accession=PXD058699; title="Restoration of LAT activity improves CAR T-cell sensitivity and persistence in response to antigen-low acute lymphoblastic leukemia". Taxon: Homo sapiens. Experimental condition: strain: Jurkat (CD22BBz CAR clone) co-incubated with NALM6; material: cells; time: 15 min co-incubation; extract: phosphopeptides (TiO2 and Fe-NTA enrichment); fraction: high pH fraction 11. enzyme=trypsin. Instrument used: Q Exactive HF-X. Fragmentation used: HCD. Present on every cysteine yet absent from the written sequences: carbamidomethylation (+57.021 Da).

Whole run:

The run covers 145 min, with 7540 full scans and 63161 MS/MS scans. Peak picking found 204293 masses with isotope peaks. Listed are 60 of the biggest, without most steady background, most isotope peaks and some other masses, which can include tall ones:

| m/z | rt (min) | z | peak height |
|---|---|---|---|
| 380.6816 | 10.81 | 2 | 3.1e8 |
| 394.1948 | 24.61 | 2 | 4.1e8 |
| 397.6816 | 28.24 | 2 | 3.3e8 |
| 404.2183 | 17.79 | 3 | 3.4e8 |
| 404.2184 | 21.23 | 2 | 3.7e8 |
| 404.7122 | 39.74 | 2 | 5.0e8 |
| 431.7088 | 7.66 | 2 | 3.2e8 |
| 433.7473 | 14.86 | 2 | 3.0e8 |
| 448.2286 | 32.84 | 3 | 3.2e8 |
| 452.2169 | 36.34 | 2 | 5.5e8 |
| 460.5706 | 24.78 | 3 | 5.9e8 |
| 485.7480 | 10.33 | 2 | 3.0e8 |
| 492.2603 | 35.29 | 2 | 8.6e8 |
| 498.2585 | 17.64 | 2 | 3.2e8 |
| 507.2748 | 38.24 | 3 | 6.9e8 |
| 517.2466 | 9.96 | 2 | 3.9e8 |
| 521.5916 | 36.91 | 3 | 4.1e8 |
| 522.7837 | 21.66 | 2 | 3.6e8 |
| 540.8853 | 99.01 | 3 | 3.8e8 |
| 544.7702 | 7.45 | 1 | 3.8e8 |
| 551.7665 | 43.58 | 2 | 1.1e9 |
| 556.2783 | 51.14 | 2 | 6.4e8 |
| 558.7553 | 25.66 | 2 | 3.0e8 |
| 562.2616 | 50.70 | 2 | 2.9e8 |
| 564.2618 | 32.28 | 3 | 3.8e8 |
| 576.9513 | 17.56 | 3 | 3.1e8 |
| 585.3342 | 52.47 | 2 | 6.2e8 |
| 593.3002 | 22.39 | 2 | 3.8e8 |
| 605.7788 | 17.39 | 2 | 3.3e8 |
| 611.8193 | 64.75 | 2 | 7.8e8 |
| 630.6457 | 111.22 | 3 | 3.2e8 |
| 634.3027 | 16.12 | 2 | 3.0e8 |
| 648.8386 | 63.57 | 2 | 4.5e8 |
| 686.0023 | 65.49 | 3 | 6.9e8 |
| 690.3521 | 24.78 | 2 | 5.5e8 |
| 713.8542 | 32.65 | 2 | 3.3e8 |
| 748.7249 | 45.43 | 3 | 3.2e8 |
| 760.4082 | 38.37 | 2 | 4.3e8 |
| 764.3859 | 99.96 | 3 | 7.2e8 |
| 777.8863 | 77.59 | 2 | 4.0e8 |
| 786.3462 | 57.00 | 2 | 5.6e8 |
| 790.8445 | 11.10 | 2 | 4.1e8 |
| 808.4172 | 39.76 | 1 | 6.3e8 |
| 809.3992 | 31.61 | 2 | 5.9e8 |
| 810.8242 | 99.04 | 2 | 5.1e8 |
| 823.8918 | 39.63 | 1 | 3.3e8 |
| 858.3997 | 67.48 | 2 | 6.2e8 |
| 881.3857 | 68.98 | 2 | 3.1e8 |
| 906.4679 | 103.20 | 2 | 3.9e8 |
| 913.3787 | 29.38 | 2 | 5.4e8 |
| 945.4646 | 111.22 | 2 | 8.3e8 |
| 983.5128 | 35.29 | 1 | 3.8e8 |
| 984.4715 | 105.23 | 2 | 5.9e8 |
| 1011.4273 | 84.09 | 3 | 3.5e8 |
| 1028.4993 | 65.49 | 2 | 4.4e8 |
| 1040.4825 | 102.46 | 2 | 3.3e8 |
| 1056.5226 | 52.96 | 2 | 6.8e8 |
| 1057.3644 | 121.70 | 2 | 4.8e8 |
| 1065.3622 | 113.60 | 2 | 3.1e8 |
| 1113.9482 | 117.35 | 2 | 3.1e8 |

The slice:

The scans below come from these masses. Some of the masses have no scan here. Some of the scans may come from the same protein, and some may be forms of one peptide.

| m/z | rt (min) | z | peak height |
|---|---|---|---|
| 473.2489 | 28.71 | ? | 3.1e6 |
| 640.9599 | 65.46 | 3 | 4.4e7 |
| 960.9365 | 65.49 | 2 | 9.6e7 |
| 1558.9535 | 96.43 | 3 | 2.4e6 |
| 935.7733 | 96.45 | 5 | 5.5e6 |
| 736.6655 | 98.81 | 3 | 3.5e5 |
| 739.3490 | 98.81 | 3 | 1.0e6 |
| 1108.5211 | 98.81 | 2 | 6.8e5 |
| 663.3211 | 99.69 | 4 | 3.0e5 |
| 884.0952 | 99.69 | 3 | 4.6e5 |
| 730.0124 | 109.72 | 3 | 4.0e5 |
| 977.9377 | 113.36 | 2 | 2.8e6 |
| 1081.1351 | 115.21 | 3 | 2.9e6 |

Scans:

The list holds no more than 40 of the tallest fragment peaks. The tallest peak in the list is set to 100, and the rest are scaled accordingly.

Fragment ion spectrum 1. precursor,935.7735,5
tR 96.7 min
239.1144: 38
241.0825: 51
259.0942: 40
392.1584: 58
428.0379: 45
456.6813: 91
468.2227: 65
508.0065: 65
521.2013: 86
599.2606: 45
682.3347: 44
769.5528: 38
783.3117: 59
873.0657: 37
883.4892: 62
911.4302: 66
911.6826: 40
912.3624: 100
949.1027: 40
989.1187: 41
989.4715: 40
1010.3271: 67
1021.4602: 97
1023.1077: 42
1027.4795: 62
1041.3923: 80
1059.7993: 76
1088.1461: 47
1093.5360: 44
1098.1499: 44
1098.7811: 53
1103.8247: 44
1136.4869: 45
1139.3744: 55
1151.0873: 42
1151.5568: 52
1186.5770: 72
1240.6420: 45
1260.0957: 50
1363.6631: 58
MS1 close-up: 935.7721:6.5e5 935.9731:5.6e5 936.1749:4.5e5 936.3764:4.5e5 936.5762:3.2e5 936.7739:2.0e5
Interpretation: HTTQMS(ph)DEEEDDDGCDLFADS(ph)EK(+4)EEEDIEDIEENTR(+6)PK(+4)
Estimated confidence: high
Next best: none in contention
From: WASH complex subunit 2A (WASHC2A, Q641Q2) (or a close relative)
Annotation: b2 = 239.1144, EE-H2O internal = 241.0825, EE internal = 259.0942, b7-H3PO4++ = 392.1584, b8-H3PO4++ = 456.6813, b4 = 468.2227, b9-H3PO4++ = 521.2013, b5 = 599.2606, b7-H3PO4 = 783.3117, y21+++ = 873.0657, y7 = 883.4892, b8-H3PO4 = 912.3624, y23+++ = 949.1027, b8 = 1010.3271, y25+++ = 1021.4602, b9-H3PO4 = 1041.3923, y26+++ = 1059.7993, y18-H3PO4++ = 1093.5360, y27+++ = 1098.1499, y28+++ = 1136.4869, b9 = 1139.3744, y20-H3PO4++ = 1186.5770, y10 = 1240.6420, y21-H3PO4++ = 1260.0957

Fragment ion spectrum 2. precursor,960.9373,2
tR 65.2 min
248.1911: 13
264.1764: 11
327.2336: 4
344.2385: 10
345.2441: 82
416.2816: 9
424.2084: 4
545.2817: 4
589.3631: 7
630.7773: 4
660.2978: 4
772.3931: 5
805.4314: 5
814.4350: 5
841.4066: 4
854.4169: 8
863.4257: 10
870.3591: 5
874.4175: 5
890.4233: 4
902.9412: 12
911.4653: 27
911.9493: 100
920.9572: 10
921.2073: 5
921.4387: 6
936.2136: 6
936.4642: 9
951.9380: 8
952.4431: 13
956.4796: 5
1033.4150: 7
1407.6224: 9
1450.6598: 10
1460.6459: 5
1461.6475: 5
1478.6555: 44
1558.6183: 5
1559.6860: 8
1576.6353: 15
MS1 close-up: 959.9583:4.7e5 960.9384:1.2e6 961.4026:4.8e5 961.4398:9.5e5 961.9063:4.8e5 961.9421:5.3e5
Interpretation: R(+6)TPS(ph)DDEEDNLFAPPK(+4)
Estimated confidence: high
Next best: R(+6)T(ph)PSDDEEDNLFAPPK(+4) [very low]
These differ only in where the modification sits.
From: WASH complex subunit 2A (WASHC2A, Q641Q2) (or a close relative)
Annotation under the best match: y2 = 248.1911, b2 = 264.1764, y3-H2O = 327.2336, y3 = 345.2441, y4 = 416.2816, b5-H3PO4 = 545.2817, b11-H3PO4++ = 630.7773, precursor-H3PO4++ = 911.9493, precursor-H2O++ = 951.9380, precursor-H2O++ 13C = 952.4431, b9-H3PO4 = 1033.4150, b12-H3PO4 = 1407.6224, b13-H3PO4 = 1478.6555, b13-H2O = 1558.6183, b13 = 1576.6353

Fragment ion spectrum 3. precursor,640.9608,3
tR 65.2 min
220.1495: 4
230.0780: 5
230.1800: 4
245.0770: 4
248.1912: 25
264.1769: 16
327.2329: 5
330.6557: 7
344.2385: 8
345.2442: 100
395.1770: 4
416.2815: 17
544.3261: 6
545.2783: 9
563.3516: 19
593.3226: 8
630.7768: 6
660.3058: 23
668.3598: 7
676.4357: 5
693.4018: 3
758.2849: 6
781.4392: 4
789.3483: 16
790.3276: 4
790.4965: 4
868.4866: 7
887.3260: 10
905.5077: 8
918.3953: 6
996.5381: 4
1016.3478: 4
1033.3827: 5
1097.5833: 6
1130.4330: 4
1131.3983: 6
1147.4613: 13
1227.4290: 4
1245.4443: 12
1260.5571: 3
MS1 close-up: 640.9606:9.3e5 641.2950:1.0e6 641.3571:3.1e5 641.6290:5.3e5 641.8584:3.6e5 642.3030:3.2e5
The same neutral mass as scan 2, in a different charge state and at about the same time. Shared peaks include scan 2's b2, y2, y3 and y4.
Interpretation: R(+6)TPS(ph)DDEEDNLFAPPK(+4)
Estimated confidence: moderate
Next best: R(+6)T(ph)PSDDEEDNLFAPPK(+4) [very low]
These differ only in where the modification sits.
From: WASH complex subunit 2A (WASHC2A, Q641Q2) (or a close relative)
Annotation under the best match: DN internal = 230.0780, y2-H2O = 230.1800, DE internal = 245.0770, y2 = 248.1912, b2 = 264.1769, y3-H2O = 327.2329, b6-H3PO4++ = 330.6557, y3 = 345.2442, b7-H3PO4++ = 395.1770, y4 = 416.2815, b5-H3PO4 = 545.2783, y5 = 563.3516, b11-H3PO4++ = 630.7768, b6-H3PO4 = 660.3058, y6 = 676.4357, b6 = 758.2849, b7-H3PO4 = 789.3483, b7 = 887.3260, y8 = 905.5077, b8-H3PO4 = 918.3953, b9 = 1131.3983, b10-H3PO4 = 1147.4613, b10-H2O = 1227.4290, b10 = 1245.4443, b11-H3PO4 = 1260.5571

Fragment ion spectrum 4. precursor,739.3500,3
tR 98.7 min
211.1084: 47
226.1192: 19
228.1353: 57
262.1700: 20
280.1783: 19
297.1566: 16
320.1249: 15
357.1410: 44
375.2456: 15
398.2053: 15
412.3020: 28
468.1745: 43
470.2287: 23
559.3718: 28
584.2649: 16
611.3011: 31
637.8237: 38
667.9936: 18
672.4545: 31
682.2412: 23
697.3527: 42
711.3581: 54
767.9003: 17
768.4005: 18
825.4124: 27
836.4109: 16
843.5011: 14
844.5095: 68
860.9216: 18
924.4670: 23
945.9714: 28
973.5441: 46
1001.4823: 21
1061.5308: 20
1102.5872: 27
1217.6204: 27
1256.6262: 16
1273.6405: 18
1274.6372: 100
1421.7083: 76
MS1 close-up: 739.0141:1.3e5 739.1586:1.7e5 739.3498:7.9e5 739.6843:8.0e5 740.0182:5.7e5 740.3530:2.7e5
Interpretation: VQS(ph)TADIFGDEEGDLFK(+4)EK(+4)
Estimated confidence: high
Next best: VQST(ph)ADIFGDEEGDLFK(+4)EK(+4) [very low]
These differ only in where the modification sits.
From: WASH complex subunit 2A (WASHC2A, Q641Q2) (or a close relative)
Annotation under the best match: b2-NH3 = 211.1084, b2 = 228.1353, y2-H2O = 262.1700, y2 = 280.1783, b3-H3PO4 = 297.1566, FGD internal = 320.1249, b4-H3PO4 = 398.2053, y3 = 412.3020, y4 = 559.3718, b6-H3PO4 = 584.2649, y11++ = 637.8237, y5 = 672.4545, b6 = 682.2412, b7-H3PO4 = 697.3527, y12++ = 711.3581, y13++ = 767.9003, y13++ 13C = 768.4005, y14++ = 825.4124, y7 = 844.5095, y17-H3PO4++ = 945.9714, y8 = 973.5441, y9 = 1102.5872, y10 = 1217.6204, y11-H2O = 1256.6262, y11 = 1274.6372, y12 = 1421.7083

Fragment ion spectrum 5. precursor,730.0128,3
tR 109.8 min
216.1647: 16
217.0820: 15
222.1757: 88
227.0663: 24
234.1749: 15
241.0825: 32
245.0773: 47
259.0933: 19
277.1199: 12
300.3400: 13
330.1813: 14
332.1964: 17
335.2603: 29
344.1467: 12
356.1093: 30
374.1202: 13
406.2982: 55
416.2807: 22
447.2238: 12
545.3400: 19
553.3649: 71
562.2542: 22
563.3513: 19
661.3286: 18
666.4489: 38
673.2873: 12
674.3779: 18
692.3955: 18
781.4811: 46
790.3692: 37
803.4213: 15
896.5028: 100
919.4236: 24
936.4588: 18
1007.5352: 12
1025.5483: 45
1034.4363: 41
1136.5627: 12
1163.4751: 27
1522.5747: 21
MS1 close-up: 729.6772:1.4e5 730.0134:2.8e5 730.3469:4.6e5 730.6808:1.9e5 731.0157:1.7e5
Interpretation: K(+4)TS(ph)LFEEDEEDDLFAIAK(+4)
Estimated confidence: high
Next best: K(+4)T(ph)SLFEEDEEDDLFAIAK(+4) [very low]
These differ only in where the modification sits.
From: WASH complex subunit 2A (WASHC2A, Q641Q2)
Annotation under the best match: b2-H2O = 216.1647, ED-CO internal = 217.0820, y2 = 222.1757, ED-H2O internal = 227.0663, b2 = 234.1749, EE-H2O internal = 241.0825, ED internal = 245.0773, EE internal = 259.0933, FE internal = 277.1199, LFA internal = 332.1964, y3 = 335.2603, DDL internal = 344.1467, EED-H2O internal = 356.1093, EED internal = 374.1202, y4 = 406.2982, b4-H3PO4 = 416.2807, DLFA internal = 447.2238, y5 = 553.3649, b5-H3PO4 = 563.3513, b5 = 661.3286, y6 = 666.4489, b6-H3PO4 = 692.3955, y7 = 781.4811, b6 = 790.3692, y8 = 896.5028, b7 = 919.4236, b8-H3PO4 = 936.4588, y9-H2O = 1007.5352, y9 = 1025.5483, b8 = 1034.4363, y10-H2O = 1136.5627, b9 = 1163.4751, b12 = 1522.5747

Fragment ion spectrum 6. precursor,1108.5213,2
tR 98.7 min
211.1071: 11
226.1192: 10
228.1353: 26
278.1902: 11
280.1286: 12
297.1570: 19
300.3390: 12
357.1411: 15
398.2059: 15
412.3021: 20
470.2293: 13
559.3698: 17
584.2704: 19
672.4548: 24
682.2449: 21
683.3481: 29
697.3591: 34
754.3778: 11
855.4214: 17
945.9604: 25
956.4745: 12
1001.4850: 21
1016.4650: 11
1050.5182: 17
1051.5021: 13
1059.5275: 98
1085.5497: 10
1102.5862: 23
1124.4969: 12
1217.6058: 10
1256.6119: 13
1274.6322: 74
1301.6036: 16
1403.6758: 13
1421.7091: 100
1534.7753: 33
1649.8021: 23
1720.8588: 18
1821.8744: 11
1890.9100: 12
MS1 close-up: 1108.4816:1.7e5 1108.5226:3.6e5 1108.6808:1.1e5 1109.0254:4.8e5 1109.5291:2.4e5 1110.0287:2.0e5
Same neutral mass as scan 4, at another charge and at about the same time. The peaks in common include that scan's b6, y3, y4, y5, y9, y10, y11 and y12.
Interpretation: VQS(ph)TADIFGDEEGDLFK(+4)EK(+4)
Estimated confidence: high
Next best: VQST(ph)ADIFGDEEGDLFK(+4)EK(+4) [very low]
These differ only in where the modification sits.
From: WASH complex subunit 2A (WASHC2A, Q641Q2) (or a close relative)
Annotation under the best match: b2-NH3 = 211.1071, b2 = 228.1353, b3-H3PO4 = 297.1570, b4-H3PO4 = 398.2059, y3 = 412.3021, y4 = 559.3698, b6-H3PO4 = 584.2704, y5 = 672.4548, b6 = 682.2449, b7-H3PO4 = 697.3591, y17-H3PO4++ = 945.9604, b10-H3PO4 = 1016.4650, precursor-H3PO4++ = 1059.5275, y9-NH3 = 1085.5497, y9 = 1102.5862, y10 = 1217.6058, y11-H2O = 1256.6119, y11 = 1274.6322, y12-H2O = 1403.6758, y12 = 1421.7091, y13 = 1534.7753, y14 = 1649.8021, y15 = 1720.8588, y16 = 1821.8744, y17-H3PO4 = 1890.9100

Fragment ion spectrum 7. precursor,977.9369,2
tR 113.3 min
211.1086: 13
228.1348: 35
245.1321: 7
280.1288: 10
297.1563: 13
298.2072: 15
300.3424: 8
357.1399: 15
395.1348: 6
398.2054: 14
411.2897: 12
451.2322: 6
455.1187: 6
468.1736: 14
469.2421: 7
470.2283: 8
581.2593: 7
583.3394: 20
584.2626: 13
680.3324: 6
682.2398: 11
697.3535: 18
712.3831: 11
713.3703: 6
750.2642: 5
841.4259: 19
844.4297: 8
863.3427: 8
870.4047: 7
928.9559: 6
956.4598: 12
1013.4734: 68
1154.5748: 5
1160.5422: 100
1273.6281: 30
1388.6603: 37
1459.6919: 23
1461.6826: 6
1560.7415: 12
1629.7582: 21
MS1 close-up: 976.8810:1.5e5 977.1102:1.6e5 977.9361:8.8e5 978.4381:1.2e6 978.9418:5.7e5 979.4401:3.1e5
Relative to scan 6, this peptide measures about 261.17 Da lighter. Recurring here: scan 6's b2 and b6. Moved by the same mass: that scan's y4 to 298.2072 (y2 here), y5 to 411.2897 (y3 here), y9 to 841.4259 (y7 here), y11 to 1013.4734 (y9 here), y12 to 1160.5422 (y10 here).
Interpretation: VQS(ph)TADIFGDEEGDLFK(+4)
Estimated confidence: very high
Next best: none in contention
From: WASH complex subunit 2A (WASHC2A, Q641Q2) (or a close relative)
Annotation: b2-NH3 = 211.1086, b2 = 228.1348, b3-H3PO4 = 297.1563, y2 = 298.2072, b3 = 395.1348, b4-H3PO4 = 398.2054, y3 = 411.2897, S(ph)TAD internal = 455.1187, b5-H3PO4 = 469.2421, y5 = 583.3394, b6 = 682.2398, b7-H3PO4 = 697.3535, y6 = 712.3831, y7 = 841.4259, b8-H3PO4 = 844.4297, precursor-H3PO4++ = 928.9559, y8 = 956.4598, y9 = 1013.4734, y10 = 1160.5422, y11 = 1273.6281, y12 = 1388.6603, y13 = 1459.6919, y14 = 1560.7415, y15-H3PO4 = 1629.7582

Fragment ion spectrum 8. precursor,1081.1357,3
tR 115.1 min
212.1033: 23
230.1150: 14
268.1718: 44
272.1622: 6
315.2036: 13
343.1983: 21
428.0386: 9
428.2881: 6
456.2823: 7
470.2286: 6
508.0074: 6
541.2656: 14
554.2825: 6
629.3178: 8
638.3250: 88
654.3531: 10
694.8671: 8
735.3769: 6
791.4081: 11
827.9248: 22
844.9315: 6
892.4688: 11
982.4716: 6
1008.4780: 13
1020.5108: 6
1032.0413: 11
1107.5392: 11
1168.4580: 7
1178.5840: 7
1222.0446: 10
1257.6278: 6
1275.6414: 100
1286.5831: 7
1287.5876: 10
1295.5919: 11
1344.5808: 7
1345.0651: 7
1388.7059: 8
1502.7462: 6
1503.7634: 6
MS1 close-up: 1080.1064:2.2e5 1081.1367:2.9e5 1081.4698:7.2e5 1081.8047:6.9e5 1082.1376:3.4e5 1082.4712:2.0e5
Interpretation: ASALLFS(ph)S(ph)DEEDQWNIPASQTHLASDSR(+6)
Estimated confidence: very high
Next best: none in contention
From: WASH complex subunit 2A (WASHC2A, Q641Q2) (or a close relative)
Annotation: b3-H2O = 212.1033, b3 = 230.1150, y2 = 268.1718, SAL internal = 272.1622, a4 = 315.2036, b4 = 343.1983, a5 = 428.2881, b5 = 456.2823, y4 = 470.2286, y5 = 541.2656, y10++ = 554.2825, y12-H2O++ = 629.3178, y12++ = 638.3250, y6 = 654.3531, y13++ = 694.8671, y7 = 791.4081, y15++ = 844.9315, y8 = 892.4688, y9 = 1020.5108, y10 = 1107.5392, y11 = 1178.5840, y12-H2O = 1257.6278, y12 = 1275.6414, y23-H3PO4++ = 1344.5808, y13 = 1388.7059, y14 = 1502.7462

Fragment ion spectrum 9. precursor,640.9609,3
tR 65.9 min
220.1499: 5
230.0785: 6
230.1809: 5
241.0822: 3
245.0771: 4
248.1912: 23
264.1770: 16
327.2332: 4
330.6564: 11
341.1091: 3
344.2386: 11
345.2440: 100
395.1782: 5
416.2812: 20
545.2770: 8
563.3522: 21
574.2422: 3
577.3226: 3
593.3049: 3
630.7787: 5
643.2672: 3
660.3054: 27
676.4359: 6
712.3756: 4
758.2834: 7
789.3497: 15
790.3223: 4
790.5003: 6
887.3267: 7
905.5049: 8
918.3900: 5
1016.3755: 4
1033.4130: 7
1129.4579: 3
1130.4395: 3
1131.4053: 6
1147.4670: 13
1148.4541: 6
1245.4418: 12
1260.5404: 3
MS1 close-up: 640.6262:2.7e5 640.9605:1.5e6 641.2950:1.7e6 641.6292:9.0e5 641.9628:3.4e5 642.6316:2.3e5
The same neutral mass as scan 2, at another charge. The peaks in common include scan 2's b2, y2, y3 and y4.
Interpretation: R(+6)TPS(ph)DDEEDNLFAPPK(+4)
Estimated confidence: moderate
Next best: R(+6)T(ph)PSDDEEDNLFAPPK(+4) [very low]
These differ only in where the modification sits.
From: WASH complex subunit 2A (WASHC2A, Q641Q2) (or a close relative)
Annotation under the best match: DN internal = 230.0785, y2-H2O = 230.1809, DE internal = 245.0771, y2 = 248.1912, b2 = 264.1770, y3-H2O = 327.2332, b6-H3PO4++ = 330.6564, y3 = 345.2440, b7-H3PO4++ = 395.1782, y4 = 416.2812, b5-H3PO4 = 545.2770, y5 = 563.3522, b11-H3PO4++ = 630.7787, b6-H3PO4 = 660.3054, y6 = 676.4359, b6 = 758.2834, b7-H3PO4 = 789.3497, b7 = 887.3267, y8 = 905.5049, b8-H3PO4 = 918.3900, b8 = 1016.3755, b9-H3PO4 = 1033.4130, b9 = 1131.4053, b10-H3PO4 = 1147.4670, b10 = 1245.4418, b11-H3PO4 = 1260.5404

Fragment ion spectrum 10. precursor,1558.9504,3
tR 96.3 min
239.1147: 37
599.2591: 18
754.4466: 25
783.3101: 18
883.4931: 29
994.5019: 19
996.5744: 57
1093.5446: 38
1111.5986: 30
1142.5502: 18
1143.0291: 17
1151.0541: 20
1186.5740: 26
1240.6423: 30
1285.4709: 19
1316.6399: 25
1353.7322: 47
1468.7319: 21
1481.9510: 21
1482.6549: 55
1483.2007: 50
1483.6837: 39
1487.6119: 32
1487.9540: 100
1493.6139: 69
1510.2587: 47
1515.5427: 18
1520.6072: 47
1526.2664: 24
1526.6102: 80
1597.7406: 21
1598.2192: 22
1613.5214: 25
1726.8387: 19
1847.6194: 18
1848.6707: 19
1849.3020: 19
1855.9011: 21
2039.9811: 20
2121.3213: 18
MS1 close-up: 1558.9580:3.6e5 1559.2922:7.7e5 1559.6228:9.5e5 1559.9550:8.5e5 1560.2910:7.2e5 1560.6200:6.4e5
The same neutral mass as scan 1, in a different charge state and at about the same time. The peaks in common include that scan's b2, b5, y7 and y10.
Interpretation: HTTQMS(ph)DEEEDDDGCDLFADS(ph)EK(+4)EEEDIEDIEENTR(+6)PK(+4)
Estimated confidence: high
Next best: HTT(ph)QMSDEEEDDDGCDLFADS(ph)EK(+4)EEEDIEDIEENTR(+6)PK(+4) [very low]
These differ only in where the modification sits.
From: WASH complex subunit 2A (WASHC2A, Q641Q2) (or a close relative)
Annotation under the best match: b2 = 239.1147, b5 = 599.2591, y6 = 754.4466, b7-H3PO4 = 783.3101, y7 = 883.4931, y16++ = 994.5019, y8 = 996.5744, y18-H3PO4++ = 1093.5446, y9 = 1111.5986, y19-H3PO4++ = 1151.0541, y20-H3PO4++ = 1186.5740, y10 = 1240.6423, b11-H3PO4 = 1285.4709, y22-H3PO4++ = 1316.6399, y11 = 1353.7322, y12 = 1468.7319, b13-H3PO4 = 1515.5427, precursor-H3PO4+++ = 1526.2664, precursor-H3PO4+++ 13C = 1526.6102, y27-H3PO4++ = 1597.7406, b13 = 1613.5214, y14 = 1726.8387, b16-H3PO4 = 1847.6194, y15 = 1855.9011

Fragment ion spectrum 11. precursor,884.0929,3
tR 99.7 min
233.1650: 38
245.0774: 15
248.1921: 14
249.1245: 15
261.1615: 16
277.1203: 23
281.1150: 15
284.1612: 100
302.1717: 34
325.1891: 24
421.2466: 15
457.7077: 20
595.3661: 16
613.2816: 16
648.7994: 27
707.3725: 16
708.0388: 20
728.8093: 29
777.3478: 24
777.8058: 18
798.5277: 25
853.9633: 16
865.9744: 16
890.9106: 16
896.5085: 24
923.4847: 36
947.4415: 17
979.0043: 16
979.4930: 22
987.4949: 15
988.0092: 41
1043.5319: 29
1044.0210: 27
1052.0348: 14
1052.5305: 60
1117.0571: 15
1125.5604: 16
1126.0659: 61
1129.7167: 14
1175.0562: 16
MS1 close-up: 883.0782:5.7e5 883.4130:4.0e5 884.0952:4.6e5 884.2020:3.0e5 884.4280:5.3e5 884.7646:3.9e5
Interpretation: TSLFEEDEEDDLFAIAK(+4)DS(ph)QK(+4)K(+4)
Estimated confidence: high
Next best: none in contention
From: WASH complex subunit 2A (WASHC2A, Q641Q2)
Annotation: LF-CO internal = 233.1650, ED internal = 245.0774, FE-CO internal = 249.1245, LF internal = 261.1615, FE internal = 277.1203, b3-H2O = 284.1612, b3 = 302.1717, y5-H3PO4 = 595.3661, y7-H3PO4 = 798.5277, y15-H3PO4++ = 865.9744, y7 = 896.5085, y16-H3PO4++ = 923.4847, y17-H3PO4++ = 988.0092, y18-H3PO4++ = 1052.5305, y19-H3PO4++ = 1126.0659, y10-H3PO4 = 1129.7167, y19++ = 1175.0562

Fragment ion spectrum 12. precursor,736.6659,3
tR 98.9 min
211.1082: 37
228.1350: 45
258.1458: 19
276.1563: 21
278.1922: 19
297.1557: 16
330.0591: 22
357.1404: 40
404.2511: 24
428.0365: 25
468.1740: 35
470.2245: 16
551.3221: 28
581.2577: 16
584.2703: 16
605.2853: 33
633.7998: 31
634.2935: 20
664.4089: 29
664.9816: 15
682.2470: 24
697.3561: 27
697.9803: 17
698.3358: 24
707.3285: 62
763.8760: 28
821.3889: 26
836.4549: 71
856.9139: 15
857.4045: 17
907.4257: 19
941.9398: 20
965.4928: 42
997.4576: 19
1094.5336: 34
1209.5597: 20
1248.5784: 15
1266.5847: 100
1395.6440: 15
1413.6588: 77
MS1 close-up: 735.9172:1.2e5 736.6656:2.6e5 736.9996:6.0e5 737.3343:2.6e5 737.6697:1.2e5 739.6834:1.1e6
Compared with scan 6, the neutral mass is about 8.05 Da lighter. Shared peaks include scan 6's b2 and b6. Shifted by that mass: scan 6's y3 to 404.2511, y4 to 551.3221, y5 to 664.4089, y9 to 1094.5336, y10 to 1209.5597.
Interpretation: VQS(ph)TADIFGDEEGDLFKEK
Estimated confidence: high
Next best: none in contention
From: WASH complex subunit 2A (WASHC2A, Q641Q2) (or a close relative)
Annotation: b2-NH3 = 211.1082, b2 = 228.1350, y2-H2O = 258.1458, y2 = 276.1563, b3-H3PO4 = 297.1557, y3 = 404.2511, y4 = 551.3221, b6-H3PO4 = 584.2703, y10++ = 605.2853, y11++ = 633.7998, y5 = 664.4089, b6 = 682.2470, b7-H3PO4 = 697.3561, y12-H2O++ = 698.3358, y12++ = 707.3285, y13++ = 763.8760, y14++ = 821.3889, y7 = 836.4549, y15++ = 856.9139, y16++ = 907.4257, y17-H3PO4++ = 941.9398, y8 = 965.4928, y9 = 1094.5336, y10 = 1209.5597, y11-H2O = 1248.5784, y11 = 1266.5847, y12-H2O = 1395.6440, y12 = 1413.6588

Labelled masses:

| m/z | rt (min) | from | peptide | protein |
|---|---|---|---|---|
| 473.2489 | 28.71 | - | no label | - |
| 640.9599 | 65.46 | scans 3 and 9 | R(+6)TPS(ph)DDEEDNLFAPPK(+4) (site uncertain) | WASHC2A (or a close relative) |
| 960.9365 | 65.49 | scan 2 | R(+6)TPS(ph)DDEEDNLFAPPK(+4) (site uncertain) | WASHC2A (or a close relative) |
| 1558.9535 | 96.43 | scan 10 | HTTQMS(ph)DEEEDDDGCDLFADS(ph)EK(+4)EEEDIEDIEENTR(+6)PK(+4) (site uncertain) | WASHC2A (or a close relative) |
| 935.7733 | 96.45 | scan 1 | HTTQMS(ph)DEEEDDDGCDLFADS(ph)EK(+4)EEEDIEDIEENTR(+6)PK(+4) | WASHC2A (or a close relative) |
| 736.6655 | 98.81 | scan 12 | VQS(ph)TADIFGDEEGDLFKEK | WASHC2A (or a close relative) |
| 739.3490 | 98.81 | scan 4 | VQS(ph)TADIFGDEEGDLFK(+4)EK(+4) (site uncertain) | WASHC2A (or a close relative) |
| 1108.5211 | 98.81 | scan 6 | VQS(ph)TADIFGDEEGDLFK(+4)EK(+4) (site uncertain) | WASHC2A (or a close relative) |
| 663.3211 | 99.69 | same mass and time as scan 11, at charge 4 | TSLFEEDEEDDLFAIAK(+4)DS(ph)QK(+4)K(+4) | WASHC2A |
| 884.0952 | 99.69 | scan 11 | TSLFEEDEEDDLFAIAK(+4)DS(ph)QK(+4)K(+4) | WASHC2A |
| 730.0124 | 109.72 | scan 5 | K(+4)TS(ph)LFEEDEEDDLFAIAK(+4) (site uncertain) | WASHC2A |
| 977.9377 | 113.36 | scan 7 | VQS(ph)TADIFGDEEGDLFK(+4) | WASHC2A (or a close relative) |
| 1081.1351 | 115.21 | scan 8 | ASALLFS(ph)S(ph)DEEDQWNIPASQTHLASDSR(+6) | WASHC2A (or a close relative) |

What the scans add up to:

- Scans 1, 2, 3, 4, 5, 6, 7, 8, 9, 10, 11 and 12: 7 peptides of WASH complex subunit 2A (WASHC2A, Q641Q2). These scans cover residues 245-282, 330-345, 476-494, 613-640 and 661-683 of its 1341 residues. 5 of the peptides could also come from a close relative.